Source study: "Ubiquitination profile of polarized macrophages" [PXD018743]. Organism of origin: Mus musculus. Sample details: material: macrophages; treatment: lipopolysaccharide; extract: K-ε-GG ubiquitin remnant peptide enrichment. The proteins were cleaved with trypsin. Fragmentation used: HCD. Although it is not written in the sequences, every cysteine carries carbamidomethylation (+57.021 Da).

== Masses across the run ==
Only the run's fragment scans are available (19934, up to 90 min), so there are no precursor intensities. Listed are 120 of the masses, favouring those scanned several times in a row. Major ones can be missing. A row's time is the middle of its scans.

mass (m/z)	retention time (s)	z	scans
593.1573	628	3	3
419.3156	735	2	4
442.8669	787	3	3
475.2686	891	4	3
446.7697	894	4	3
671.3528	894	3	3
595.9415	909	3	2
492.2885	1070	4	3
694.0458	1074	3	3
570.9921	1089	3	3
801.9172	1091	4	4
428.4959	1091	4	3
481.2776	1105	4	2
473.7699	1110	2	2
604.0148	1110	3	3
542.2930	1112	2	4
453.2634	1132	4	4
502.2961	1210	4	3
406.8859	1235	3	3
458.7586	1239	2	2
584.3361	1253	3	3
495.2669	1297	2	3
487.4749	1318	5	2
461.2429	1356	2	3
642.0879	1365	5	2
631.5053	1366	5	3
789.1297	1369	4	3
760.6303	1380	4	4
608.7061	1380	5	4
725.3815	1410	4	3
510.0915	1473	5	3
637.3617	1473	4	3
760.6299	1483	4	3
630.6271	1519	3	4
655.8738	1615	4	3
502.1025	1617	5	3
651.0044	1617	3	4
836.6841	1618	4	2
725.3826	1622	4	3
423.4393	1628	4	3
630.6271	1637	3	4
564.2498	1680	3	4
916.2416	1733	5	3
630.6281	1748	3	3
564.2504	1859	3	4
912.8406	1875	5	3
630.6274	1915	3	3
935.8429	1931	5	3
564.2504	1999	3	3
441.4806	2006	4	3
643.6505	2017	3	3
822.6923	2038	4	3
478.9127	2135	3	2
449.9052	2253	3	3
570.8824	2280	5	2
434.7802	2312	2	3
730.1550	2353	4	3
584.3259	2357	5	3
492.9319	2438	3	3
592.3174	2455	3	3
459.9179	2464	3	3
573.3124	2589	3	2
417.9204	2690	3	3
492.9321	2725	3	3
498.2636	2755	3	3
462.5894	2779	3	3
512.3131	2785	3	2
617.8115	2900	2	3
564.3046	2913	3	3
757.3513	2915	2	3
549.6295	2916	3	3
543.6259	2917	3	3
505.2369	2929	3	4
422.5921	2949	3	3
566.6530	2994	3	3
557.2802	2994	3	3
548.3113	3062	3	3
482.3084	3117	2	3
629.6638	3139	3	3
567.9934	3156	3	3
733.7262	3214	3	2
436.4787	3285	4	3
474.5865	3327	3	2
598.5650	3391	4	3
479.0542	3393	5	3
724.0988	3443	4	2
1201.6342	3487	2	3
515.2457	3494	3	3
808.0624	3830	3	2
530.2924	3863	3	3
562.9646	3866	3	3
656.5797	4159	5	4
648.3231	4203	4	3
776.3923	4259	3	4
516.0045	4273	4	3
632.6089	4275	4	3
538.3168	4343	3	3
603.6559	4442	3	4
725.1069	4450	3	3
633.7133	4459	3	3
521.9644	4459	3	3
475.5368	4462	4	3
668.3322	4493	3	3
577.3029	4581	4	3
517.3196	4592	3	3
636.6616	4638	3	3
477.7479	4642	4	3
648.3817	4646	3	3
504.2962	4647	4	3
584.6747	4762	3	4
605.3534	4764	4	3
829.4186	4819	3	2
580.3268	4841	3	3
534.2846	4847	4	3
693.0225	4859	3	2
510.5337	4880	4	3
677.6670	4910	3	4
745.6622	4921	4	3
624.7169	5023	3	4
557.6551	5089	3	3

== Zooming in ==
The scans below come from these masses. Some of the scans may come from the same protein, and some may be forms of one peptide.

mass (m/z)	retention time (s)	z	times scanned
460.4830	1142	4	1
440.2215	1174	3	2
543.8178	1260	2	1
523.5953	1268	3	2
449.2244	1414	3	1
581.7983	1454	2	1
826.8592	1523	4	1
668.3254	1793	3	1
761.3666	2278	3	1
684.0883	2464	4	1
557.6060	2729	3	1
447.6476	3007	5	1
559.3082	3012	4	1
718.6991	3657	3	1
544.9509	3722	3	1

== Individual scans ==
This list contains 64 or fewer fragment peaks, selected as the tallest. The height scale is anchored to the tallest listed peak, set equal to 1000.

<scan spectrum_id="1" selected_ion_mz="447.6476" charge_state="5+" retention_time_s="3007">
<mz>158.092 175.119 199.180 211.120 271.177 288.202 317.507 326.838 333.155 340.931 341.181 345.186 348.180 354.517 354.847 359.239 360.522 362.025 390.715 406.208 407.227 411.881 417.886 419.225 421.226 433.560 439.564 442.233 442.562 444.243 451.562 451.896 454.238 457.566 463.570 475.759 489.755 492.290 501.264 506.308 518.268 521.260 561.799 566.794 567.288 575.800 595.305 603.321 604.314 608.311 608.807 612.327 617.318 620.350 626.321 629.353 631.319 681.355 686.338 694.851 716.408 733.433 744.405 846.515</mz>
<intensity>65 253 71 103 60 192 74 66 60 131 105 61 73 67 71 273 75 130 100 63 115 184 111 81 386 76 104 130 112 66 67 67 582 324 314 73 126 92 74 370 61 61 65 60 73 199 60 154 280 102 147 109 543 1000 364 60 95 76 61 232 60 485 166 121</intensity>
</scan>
Best hit: RRPVMSNHTATHILNFALR (prob. 99%)
Fragment ions: y1 = 175.119, y2 = 288.202, y3 = 359.239, y4 = 506.308, y5 = 620.350, y6 = 733.433, y7 = 846.515, y8 2+ = 492.290, b7 2+ = 421.226, b8 2+ = 489.755, b8 3+ = 326.838, b9 3+ = 360.522, b10 2+ = 575.800, b11 2+ = 626.321, b11 3+ = 417.886, b12 2+ = 694.851, b12 3+ = 463.570, b13 3+ = 501.264, y1-NH3 = 158.092, y2-NH3 = 271.177, y5-NH3 = 603.321, y6-NH3 = 716.408, b10-H2O 2+ = 566.794, b10-NH3 2+ = 567.288, b11-H2O 2+ = 617.318, b12-NH3 2+ = 686.338, precursor-NH3 5+ = 444.243, internal NFA = 333.155

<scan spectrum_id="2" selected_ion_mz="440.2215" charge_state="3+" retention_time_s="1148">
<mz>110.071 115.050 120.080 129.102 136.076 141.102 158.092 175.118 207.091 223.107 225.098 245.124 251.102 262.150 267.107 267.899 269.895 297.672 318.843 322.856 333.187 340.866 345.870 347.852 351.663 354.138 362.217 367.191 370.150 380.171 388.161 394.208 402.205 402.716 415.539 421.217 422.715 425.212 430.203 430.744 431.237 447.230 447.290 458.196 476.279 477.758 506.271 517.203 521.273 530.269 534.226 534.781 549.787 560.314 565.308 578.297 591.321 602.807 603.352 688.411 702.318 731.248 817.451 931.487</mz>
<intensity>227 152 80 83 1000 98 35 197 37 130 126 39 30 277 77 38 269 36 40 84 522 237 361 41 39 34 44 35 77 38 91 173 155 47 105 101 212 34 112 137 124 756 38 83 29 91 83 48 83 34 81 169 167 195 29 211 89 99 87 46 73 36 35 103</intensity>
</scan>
Best hit: YSHEK(gg)LNASR (prob. 99%)
Fragment ions: y1 = 175.118, y2 = 262.150, y3 = 333.187, y4 = 447.230, y5 = 560.314, y7 = 931.487, y8 2+ = 534.781, y9 2+ = 578.297, b2 = 251.102, b3 = 388.161, b4 = 517.203, b5 2+ = 380.171, y1-NH3 = 158.092, y2-NH3 = 245.124, y4-NH3 = 430.203, b3-H2O = 370.150, a2 = 223.107, internal SH = 225.098, internal HE = 267.107, internal SHE = 354.138, imm H = 110.071, imm Y = 136.076

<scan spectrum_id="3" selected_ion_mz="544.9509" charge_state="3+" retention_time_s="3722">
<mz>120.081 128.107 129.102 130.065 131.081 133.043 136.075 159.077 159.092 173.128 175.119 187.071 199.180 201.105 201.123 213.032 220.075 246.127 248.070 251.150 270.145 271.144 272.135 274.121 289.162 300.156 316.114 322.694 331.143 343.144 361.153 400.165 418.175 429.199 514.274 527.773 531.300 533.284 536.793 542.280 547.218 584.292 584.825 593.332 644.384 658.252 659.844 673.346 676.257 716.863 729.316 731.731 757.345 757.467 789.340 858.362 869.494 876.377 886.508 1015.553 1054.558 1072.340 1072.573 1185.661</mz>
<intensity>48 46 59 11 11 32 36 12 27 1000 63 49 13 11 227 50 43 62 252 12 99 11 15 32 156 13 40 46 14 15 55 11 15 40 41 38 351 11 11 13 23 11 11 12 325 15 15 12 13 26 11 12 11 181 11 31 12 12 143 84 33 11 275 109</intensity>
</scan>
Best hit: SLSCLGEELLK(gg)NR (prob. 99%)
Fragment ions: y1 = 175.119, y2 = 289.162, y3 = 531.300, y4 = 644.384, y4 2+ = 322.694, y5 = 757.467, y6 = 886.508, y7 = 1015.553, y8 = 1072.573, y8 2+ = 536.793, y9 = 1185.661, y9 2+ = 593.332, y10 2+ = 673.346, y11 2+ = 716.863, b2 = 201.123, b8 = 876.377, y2-NH3 = 272.135, y3-NH3 = 514.274, y8-H2O = 1054.558, y9-NH3 2+ = 584.825, b3-H2O = 270.145, b7-H2O = 729.316, b8-H2O = 858.362, a2 = 173.128, internal GE-CO = 159.077, internal GE = 187.071, internal SC-CO = 220.075, internal CL-CO = 246.127, internal SC = 248.070, internal CL = 274.121, internal LGE = 300.156, internal GEE = 316.114, internal CLG = 331.143, internal LSC-H2O = 343.144, internal LSC = 361.153, internal SCLG = 418.175, internal LGEE = 429.199, imm C(cam) = 133.043

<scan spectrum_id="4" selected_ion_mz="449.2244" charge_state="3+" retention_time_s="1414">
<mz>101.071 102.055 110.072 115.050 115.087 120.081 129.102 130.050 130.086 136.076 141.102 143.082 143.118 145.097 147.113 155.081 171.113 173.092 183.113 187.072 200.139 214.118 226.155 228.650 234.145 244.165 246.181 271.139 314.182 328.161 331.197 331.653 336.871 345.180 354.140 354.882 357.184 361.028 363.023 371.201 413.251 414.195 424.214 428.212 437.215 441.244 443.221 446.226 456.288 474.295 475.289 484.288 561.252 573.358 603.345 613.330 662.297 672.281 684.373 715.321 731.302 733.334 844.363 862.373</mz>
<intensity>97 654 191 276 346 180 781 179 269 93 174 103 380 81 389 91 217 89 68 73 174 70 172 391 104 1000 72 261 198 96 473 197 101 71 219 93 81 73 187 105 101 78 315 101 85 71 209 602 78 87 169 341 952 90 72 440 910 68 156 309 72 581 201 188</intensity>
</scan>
Best hit: AK(gg)GLEATDDSPK (prob. 99%)
Fragment ions: y1 = 147.113, y2 = 244.165, y3 = 331.197, y4 = 446.226, y5 = 561.252, y6 = 662.297, y6 2+ = 331.653, y7 = 733.334, y8 = 862.373, b2 = 314.182, b3 = 371.201, b4 = 484.288, b5 = 613.330, b6 = 684.373, y1-H2O = 129.102, y1-NH3 = 130.086, y2-H2O = 226.155, y4-H2O = 428.212, y7-H2O = 715.321, y8-H2O = 844.363, precursor-H2O 3+ = 443.221, internal GL-CO = 143.118, internal AT-CO = 145.097, internal AT-H2O = 155.081, internal GL = 171.113, internal AT = 173.092, internal K(gg)GL = 413.251, imm E = 102.055

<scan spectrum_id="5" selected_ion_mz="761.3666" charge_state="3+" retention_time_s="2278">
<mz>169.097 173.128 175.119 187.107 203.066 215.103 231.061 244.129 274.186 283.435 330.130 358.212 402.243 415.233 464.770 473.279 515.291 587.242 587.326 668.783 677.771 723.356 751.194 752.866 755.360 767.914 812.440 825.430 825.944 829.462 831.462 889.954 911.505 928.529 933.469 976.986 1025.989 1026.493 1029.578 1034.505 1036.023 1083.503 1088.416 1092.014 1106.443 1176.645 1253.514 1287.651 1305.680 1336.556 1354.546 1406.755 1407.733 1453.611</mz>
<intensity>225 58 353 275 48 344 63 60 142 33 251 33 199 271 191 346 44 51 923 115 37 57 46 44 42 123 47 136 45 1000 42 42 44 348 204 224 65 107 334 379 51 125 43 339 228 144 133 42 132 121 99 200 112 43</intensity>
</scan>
Best hit: VDDSSEDKTEFTVK(gg)NAQVR (prob. 99%)
Fragment ions: y1 = 175.119, y2 = 274.186, y3 = 402.243, y4 = 473.279, y5 = 587.326, y6 = 829.462, y6 2+ = 415.233, y7 = 928.529, y7 2+ = 464.770, y8 = 1029.578, y8 2+ = 515.291, y9 = 1176.645, y10 = 1305.680, y11 = 1406.755, y12 2+ = 767.914, y13 2+ = 825.430, y14 2+ = 889.954, y15 2+ = 933.469, y16 2+ = 976.986, y17 2+ = 1034.505, y18 2+ = 1092.014, b2 = 215.103, b3 = 330.130, b10 = 1106.443, b11 = 1253.514, b12 = 1354.546, b13 = 1453.611, y6-NH3 = 812.440, y7-NH3 = 911.505, y17-NH3 2+ = 1025.989, y18-NH3 2+ = 1083.503, b12-H2O = 1336.556, b12-H2O 2+ = 668.783, a2 = 187.107, precursor-H2O 3+ = 755.360, internal DS = 203.066, internal DD = 231.061, internal DK = 244.129, y17-NH3 2+ M+1 = 1026.493

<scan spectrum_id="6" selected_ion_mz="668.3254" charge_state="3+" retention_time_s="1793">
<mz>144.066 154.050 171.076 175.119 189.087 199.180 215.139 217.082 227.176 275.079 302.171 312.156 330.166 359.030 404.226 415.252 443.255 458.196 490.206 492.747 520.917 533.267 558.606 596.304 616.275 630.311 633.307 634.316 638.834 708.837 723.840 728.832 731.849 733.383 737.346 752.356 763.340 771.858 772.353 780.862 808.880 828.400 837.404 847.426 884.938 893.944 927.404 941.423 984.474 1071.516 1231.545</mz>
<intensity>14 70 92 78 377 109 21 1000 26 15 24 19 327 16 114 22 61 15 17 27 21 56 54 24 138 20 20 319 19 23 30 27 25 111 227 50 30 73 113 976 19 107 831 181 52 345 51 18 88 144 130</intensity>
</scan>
Best hit: SEILSK(gg)CSHNVTETQR (prob. 99%)
Fragment ions: y1 = 175.119, y3 = 404.226, y4 = 533.267, y5 = 634.316, y6 = 733.383, y7 = 847.426, y8 2+ = 492.747, y9 = 1071.516, y10 = 1231.545, y10 2+ = 616.275, y11 2+ = 737.346, y12 2+ = 780.862, y13 2+ = 837.404, y13 3+ = 558.606, y14 2+ = 893.944, y14 3+ = 596.304, b2 = 217.082, b3 = 330.166, y11-NH3 2+ = 728.832, y12-H2O 2+ = 771.858, y12-NH3 2+ = 772.353, y13-H2O 2+ = 828.400, y14-H2O 2+ = 884.938, b3-H2O = 312.156, a2 = 189.087, a3 = 302.171, internal IL-CO = 199.180, internal IL = 227.176, internal SK(gg)C = 490.206

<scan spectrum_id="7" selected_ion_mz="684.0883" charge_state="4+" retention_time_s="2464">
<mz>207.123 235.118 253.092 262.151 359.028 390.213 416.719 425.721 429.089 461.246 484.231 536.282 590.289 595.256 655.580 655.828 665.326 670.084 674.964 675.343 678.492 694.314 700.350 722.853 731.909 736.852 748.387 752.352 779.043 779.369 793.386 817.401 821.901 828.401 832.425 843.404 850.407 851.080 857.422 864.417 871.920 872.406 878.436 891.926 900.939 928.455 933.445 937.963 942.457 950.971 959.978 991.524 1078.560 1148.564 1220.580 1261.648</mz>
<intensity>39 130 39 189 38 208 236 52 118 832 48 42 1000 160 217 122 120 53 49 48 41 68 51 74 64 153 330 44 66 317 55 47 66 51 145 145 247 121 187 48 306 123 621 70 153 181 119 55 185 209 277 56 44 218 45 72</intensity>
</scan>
Best hit: ALVDHENVISCPHLGASTK(gg)EAQSR (prob. 99%)
Fragment ions: y2 = 262.151, y3 = 390.213, y4 = 461.246, y5 = 590.289, y6 = 832.425, y6 2+ = 416.719, y10 = 1148.564, y11 = 1261.648, y13 2+ = 748.387, y14 2+ = 828.401, y15 2+ = 871.920, y16 2+ = 928.455, y20 3+ = 779.043, y22 3+ = 850.407, b5 = 536.282, b6 = 665.326, b7 = 779.369, b8 = 878.436, b9 = 991.524, b10 = 1078.560, b13 2+ = 736.852, b14 2+ = 793.386, b15 2+ = 821.901, b16 2+ = 857.422, b17 2+ = 900.939, b11-H2O = 1220.580, b17-H2O 2+ = 891.926, b18-H2O 2+ = 942.457, internal PH-CO = 207.123, internal PH = 235.118, internal DH = 253.092

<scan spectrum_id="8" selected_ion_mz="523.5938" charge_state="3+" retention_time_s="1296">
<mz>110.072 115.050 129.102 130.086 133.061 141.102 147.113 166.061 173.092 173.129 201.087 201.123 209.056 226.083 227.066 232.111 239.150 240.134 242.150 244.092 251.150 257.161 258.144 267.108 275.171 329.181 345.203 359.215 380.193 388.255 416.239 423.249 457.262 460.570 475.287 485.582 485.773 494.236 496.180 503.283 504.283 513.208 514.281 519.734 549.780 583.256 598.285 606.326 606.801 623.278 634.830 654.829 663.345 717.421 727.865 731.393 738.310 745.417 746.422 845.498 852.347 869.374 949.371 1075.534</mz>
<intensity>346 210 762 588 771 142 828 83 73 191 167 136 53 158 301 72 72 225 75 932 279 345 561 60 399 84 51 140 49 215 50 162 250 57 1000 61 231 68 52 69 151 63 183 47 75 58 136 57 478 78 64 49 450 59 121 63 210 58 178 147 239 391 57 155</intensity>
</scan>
Best hit: DQIHEDNK(gg)SIQK (prob. 99%)
Fragment ions: y1 = 147.113, y2 = 275.171, y3 = 388.255, y4 = 475.287, y5 = 717.421, y5 2+ = 359.215, y6 2+ = 416.239, y8 = 1075.534, y9 2+ = 606.801, y10 2+ = 663.345, b2 = 244.092, b4 = 494.236, b5 = 623.278, b6 = 738.310, b7 = 852.347, y1-H2O = 129.102, y1-NH3 = 130.086, y2-H2O = 257.161, y2-NH3 = 258.144, y9-NH3 2+ = 598.285, y10-NH3 2+ = 654.829, b2-H2O = 226.083, b2-NH3 = 227.066, a3 = 329.181, internal SI-CO = 173.129, internal SI = 201.123, internal QI = 242.150, internal IH = 251.150, internal HE = 267.108, internal IHE = 380.193, internal HEDN = 496.180, imm H = 110.072

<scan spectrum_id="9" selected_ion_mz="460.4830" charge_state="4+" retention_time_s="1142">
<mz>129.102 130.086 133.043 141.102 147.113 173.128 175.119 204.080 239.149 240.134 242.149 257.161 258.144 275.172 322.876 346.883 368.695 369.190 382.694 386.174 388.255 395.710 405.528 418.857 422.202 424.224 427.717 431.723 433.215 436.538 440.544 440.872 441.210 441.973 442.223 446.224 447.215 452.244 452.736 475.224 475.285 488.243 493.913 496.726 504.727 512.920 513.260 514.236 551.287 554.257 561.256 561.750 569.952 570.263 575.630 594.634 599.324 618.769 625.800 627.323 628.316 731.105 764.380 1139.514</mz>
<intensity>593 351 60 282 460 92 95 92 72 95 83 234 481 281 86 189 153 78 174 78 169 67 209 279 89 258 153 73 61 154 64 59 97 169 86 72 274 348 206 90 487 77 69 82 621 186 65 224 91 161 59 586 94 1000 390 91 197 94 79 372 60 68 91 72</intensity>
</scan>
Against scan 8, the neutral mass is about 270.14 Da heavier. Recurring here: that scan's y1, y2, y3 and y4. Moved by the same mass: scan 8's b2 to 514.236 (b4 here), b4 to 764.380 (b6 here).
Best hit: NRDQIHEDNK(gg)SIQK (prob. 99%)
Fragment ions: y1 = 147.113, y2 = 275.172, y3 = 388.255, y4 = 475.285, y13 3+ = 575.630, b3 = 386.174, b4 = 514.236, b5 = 627.323, b6 = 764.380, b6 2+ = 382.694, b7 2+ = 447.215, b8 2+ = 504.727, b9 2+ = 561.750, y1-H2O = 129.102, y1-NH3 = 130.086, y2-H2O = 257.161, y2-NH3 = 258.144, a5 = 599.324, internal QI = 242.149

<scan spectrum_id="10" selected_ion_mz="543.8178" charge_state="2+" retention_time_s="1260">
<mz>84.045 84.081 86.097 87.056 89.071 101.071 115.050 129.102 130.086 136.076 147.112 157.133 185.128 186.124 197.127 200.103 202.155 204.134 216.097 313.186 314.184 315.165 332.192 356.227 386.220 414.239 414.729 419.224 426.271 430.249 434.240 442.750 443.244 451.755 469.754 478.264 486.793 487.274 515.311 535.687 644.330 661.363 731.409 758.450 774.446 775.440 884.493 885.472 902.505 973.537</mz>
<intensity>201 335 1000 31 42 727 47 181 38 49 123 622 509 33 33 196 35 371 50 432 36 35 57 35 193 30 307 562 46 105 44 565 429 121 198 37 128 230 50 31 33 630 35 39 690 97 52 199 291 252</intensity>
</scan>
Best hit: LAQLK(gg)SQGK (prob. 99%)
Fragment ions: y1 = 147.112, y2 = 204.134, y3 = 332.192, y4 = 419.224, y5 = 661.363, y6 = 774.446, y7 = 902.505, y7 2+ = 451.755, y8 = 973.537, y8 2+ = 487.274, b2 = 185.128, b3 = 313.186, b4 = 426.271, y1-H2O = 129.102, y1-NH3 = 130.086, y2-H2O = 186.124, y3-H2O = 314.184, y3-NH3 = 315.165, y5-NH3 = 644.330, y7-H2O = 884.493, y7-NH3 = 885.472, y7-H2O 2+ = 442.750, y7-NH3 2+ = 443.244, y8-H2O 2+ = 478.264, a2 = 157.133, internal AQ = 200.103, internal SQ = 216.097, internal LK(gg) = 356.227, imm Q-NH3 = 84.045, imm K-NH3 = 84.081, imm L/I = 86.097, imm Q = 101.071

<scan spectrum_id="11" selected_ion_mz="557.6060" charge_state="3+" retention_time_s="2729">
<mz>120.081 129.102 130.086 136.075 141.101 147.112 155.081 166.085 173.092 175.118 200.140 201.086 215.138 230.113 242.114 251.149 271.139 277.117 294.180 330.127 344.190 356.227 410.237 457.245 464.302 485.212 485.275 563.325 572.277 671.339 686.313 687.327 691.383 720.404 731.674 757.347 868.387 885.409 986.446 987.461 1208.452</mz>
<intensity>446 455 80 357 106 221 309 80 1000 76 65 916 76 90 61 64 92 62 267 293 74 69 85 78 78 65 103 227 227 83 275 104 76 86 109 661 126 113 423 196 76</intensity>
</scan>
Best hit: AEELK(gg)TQANDYFK (prob. 99%)
Fragment ions: y1 = 147.112, y2 = 294.180, y3 = 457.245, y4 = 572.277, y5 = 686.313, y6 = 757.347, y7 = 885.409, y8 = 986.446, y10 2+ = 671.339, b2 = 201.086, b3 = 330.127, y1-H2O = 129.102, y1-NH3 = 130.086, y7-NH3 = 868.387, y8-NH3 2+ = 485.212, a2 = 173.092, internal TQ = 230.113, internal K(gg)T = 344.190, internal LK(gg) = 356.227, imm F = 120.081, imm Y = 136.075

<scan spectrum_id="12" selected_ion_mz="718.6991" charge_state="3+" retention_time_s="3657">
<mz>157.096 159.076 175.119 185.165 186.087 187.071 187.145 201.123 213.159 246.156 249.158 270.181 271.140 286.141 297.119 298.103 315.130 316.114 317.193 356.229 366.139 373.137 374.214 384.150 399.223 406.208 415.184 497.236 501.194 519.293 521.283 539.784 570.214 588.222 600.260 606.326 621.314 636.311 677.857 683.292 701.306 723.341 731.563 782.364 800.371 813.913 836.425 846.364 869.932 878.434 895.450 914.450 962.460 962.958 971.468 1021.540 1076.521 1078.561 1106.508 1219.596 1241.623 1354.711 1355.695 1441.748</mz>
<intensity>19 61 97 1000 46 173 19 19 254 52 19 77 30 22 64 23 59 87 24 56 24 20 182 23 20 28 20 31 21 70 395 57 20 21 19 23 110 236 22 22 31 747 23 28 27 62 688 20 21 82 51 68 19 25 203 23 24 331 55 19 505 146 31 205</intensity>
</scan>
Best hit: LVGEEGQSIYK(gg)LSDFGAAR (prob. 99%)
Fragment ions: y1 = 175.119, y2 = 246.156, y3 = 317.193, y4 = 374.214, y5 = 521.283, y6 = 636.311, y7 = 723.341, y8 = 836.425, y9 = 1078.561, y9 2+ = 539.784, y10 = 1241.623, y10 2+ = 621.314, y11 = 1354.711, y11 2+ = 677.857, y12 = 1441.748, y14 2+ = 813.913, y15 2+ = 878.434, y17 2+ = 971.468, b2 = 213.159, b3 = 270.181, b4 = 399.223, b8 = 800.371, b10 = 1076.521, y17-H2O 2+ = 962.460, y17-NH3 2+ = 962.958, b8-H2O = 782.364, b9-H2O = 895.450, a2 = 185.165, internal VG = 157.096, internal GE-CO = 159.076, internal GQ = 186.087, internal GE = 187.071, internal SI = 201.123, internal VGE = 286.141, internal EGQ-H2O = 297.119, internal GEE-H2O = 298.103, internal EGQ = 315.130, internal GEE = 316.114, internal K(gg)L = 356.229, internal GEEG = 373.137, internal YK(gg) = 406.208, internal VGEE = 415.184, internal IYK(gg) = 519.293, internal SIYK(gg) = 606.326

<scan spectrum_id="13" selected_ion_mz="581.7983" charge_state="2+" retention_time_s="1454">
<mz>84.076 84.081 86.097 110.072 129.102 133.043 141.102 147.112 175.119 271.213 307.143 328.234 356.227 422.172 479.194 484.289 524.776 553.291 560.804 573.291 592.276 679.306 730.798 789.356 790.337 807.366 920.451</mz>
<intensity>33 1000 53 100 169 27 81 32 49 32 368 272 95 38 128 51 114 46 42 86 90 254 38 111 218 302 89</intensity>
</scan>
Best hit: K(gg)IQSLGDCK (prob. 99%)
Fragment ions: y1 = 147.112, y2 = 307.143, y3 = 422.172, y4 = 479.194, y5 = 592.276, y6 = 679.306, y7 = 807.366, y8 = 920.451, b2 = 356.227, b3 = 484.289, y1-H2O = 129.102, y7-H2O = 789.356, y7-NH3 = 790.337, a2 = 328.234, precursor-NH3 2+ = 573.291, imm K-NH3 = 84.081, imm L/I = 86.097, imm C(cam) = 133.043

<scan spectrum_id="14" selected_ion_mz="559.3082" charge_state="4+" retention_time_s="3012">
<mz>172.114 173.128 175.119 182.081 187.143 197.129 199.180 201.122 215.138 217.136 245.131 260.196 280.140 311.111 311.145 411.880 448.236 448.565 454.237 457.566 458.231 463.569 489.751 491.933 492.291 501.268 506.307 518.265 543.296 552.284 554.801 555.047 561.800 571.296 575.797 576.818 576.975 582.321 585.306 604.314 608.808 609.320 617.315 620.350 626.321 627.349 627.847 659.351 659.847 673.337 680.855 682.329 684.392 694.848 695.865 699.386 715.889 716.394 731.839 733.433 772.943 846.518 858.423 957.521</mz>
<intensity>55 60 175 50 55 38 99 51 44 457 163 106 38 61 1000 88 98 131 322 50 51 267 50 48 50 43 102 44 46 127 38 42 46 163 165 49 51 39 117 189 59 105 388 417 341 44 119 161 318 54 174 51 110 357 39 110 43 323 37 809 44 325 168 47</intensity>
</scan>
The same neutral mass as scan 1, in a different charge state and at about the same time. Shared peaks include scan 1's b12 3+, b13 3+, y1, y4, y5, y6, y7 and y8 2+.
Best hit: RRPVMSNHTATHILNFALR (prob. 90%)
Fragment ions: y1 = 175.119, y4 = 506.307, y5 = 620.350, y6 = 733.433, y7 = 846.518, y8 2+ = 492.291, b8 2+ = 489.751, b10 2+ = 575.797, b11 2+ = 626.321, b12 2+ = 694.848, b12 3+ = 463.569, b13 3+ = 501.268, b15 3+ = 576.975, b11-H2O 2+ = 617.315, precursor-H2O 4+ = 554.801, precursor-NH3 4+ = 555.047

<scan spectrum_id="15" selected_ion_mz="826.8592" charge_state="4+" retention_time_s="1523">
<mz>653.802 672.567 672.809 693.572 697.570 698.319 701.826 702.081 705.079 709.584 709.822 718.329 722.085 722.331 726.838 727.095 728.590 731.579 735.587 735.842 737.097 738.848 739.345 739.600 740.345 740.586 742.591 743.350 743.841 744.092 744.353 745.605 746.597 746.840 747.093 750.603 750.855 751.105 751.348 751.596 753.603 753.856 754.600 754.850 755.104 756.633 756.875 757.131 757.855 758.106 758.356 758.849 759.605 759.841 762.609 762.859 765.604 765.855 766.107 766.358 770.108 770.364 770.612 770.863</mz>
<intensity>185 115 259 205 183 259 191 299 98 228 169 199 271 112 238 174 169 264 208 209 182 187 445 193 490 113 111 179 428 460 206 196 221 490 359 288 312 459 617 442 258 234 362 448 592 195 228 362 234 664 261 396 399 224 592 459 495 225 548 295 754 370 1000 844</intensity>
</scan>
Best hit: none found

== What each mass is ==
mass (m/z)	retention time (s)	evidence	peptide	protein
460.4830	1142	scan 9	NRDQIHEDNK(gg)SIQK	Ikbke
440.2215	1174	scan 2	YSHEK(gg)LNASR	Aars1
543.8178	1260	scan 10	LAQLK(gg)SQGK	Aars1
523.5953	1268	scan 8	DQIHEDNK(gg)SIQK	Ikbke
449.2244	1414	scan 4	AK(gg)GLEATDDSPK	Aars1
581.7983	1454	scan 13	K(gg)IQSLGDCK	Aars1
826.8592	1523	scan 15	unlabelled	-
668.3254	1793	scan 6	SEILSK(gg)CSHNVTETQR	Ikbke
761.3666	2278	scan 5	VDDSSEDKTEFTVK(gg)NAQVR	Aars1
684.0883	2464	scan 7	ALVDHENVISCPHLGASTK(gg)EAQSR	Phgdh
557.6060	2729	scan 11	AEELK(gg)TQANDYFK	Ppp5c
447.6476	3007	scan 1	RRPVMSNHTATHILNFALR	Aars1
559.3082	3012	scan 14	RRPVMSNHTATHILNFALR	Aars1
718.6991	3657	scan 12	LVGEEGQSIYK(gg)LSDFGAAR	Ikbke
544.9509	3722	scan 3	SLSCLGEELLK(gg)NR	Ikbke

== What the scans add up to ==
- Scans 1, 2, 4, 5, 10, 13 and 14: 6 peptides of Alanine--tRNA ligase, cytoplasmic (Aars1, Q8BGQ7). These scans cover residues 334-343, 396-404, 447-455, 475-486, 551-569 and 598-616 of its 968 residues.
- Scans 3, 6, 8, 9 and 12: 5 peptides of Inhibitor of nuclear factor kappa-B kinase subunit epsilon (Ikbke, Q9R0T8). These scans cover residues 144-162 and 505-545 of its 717 residues.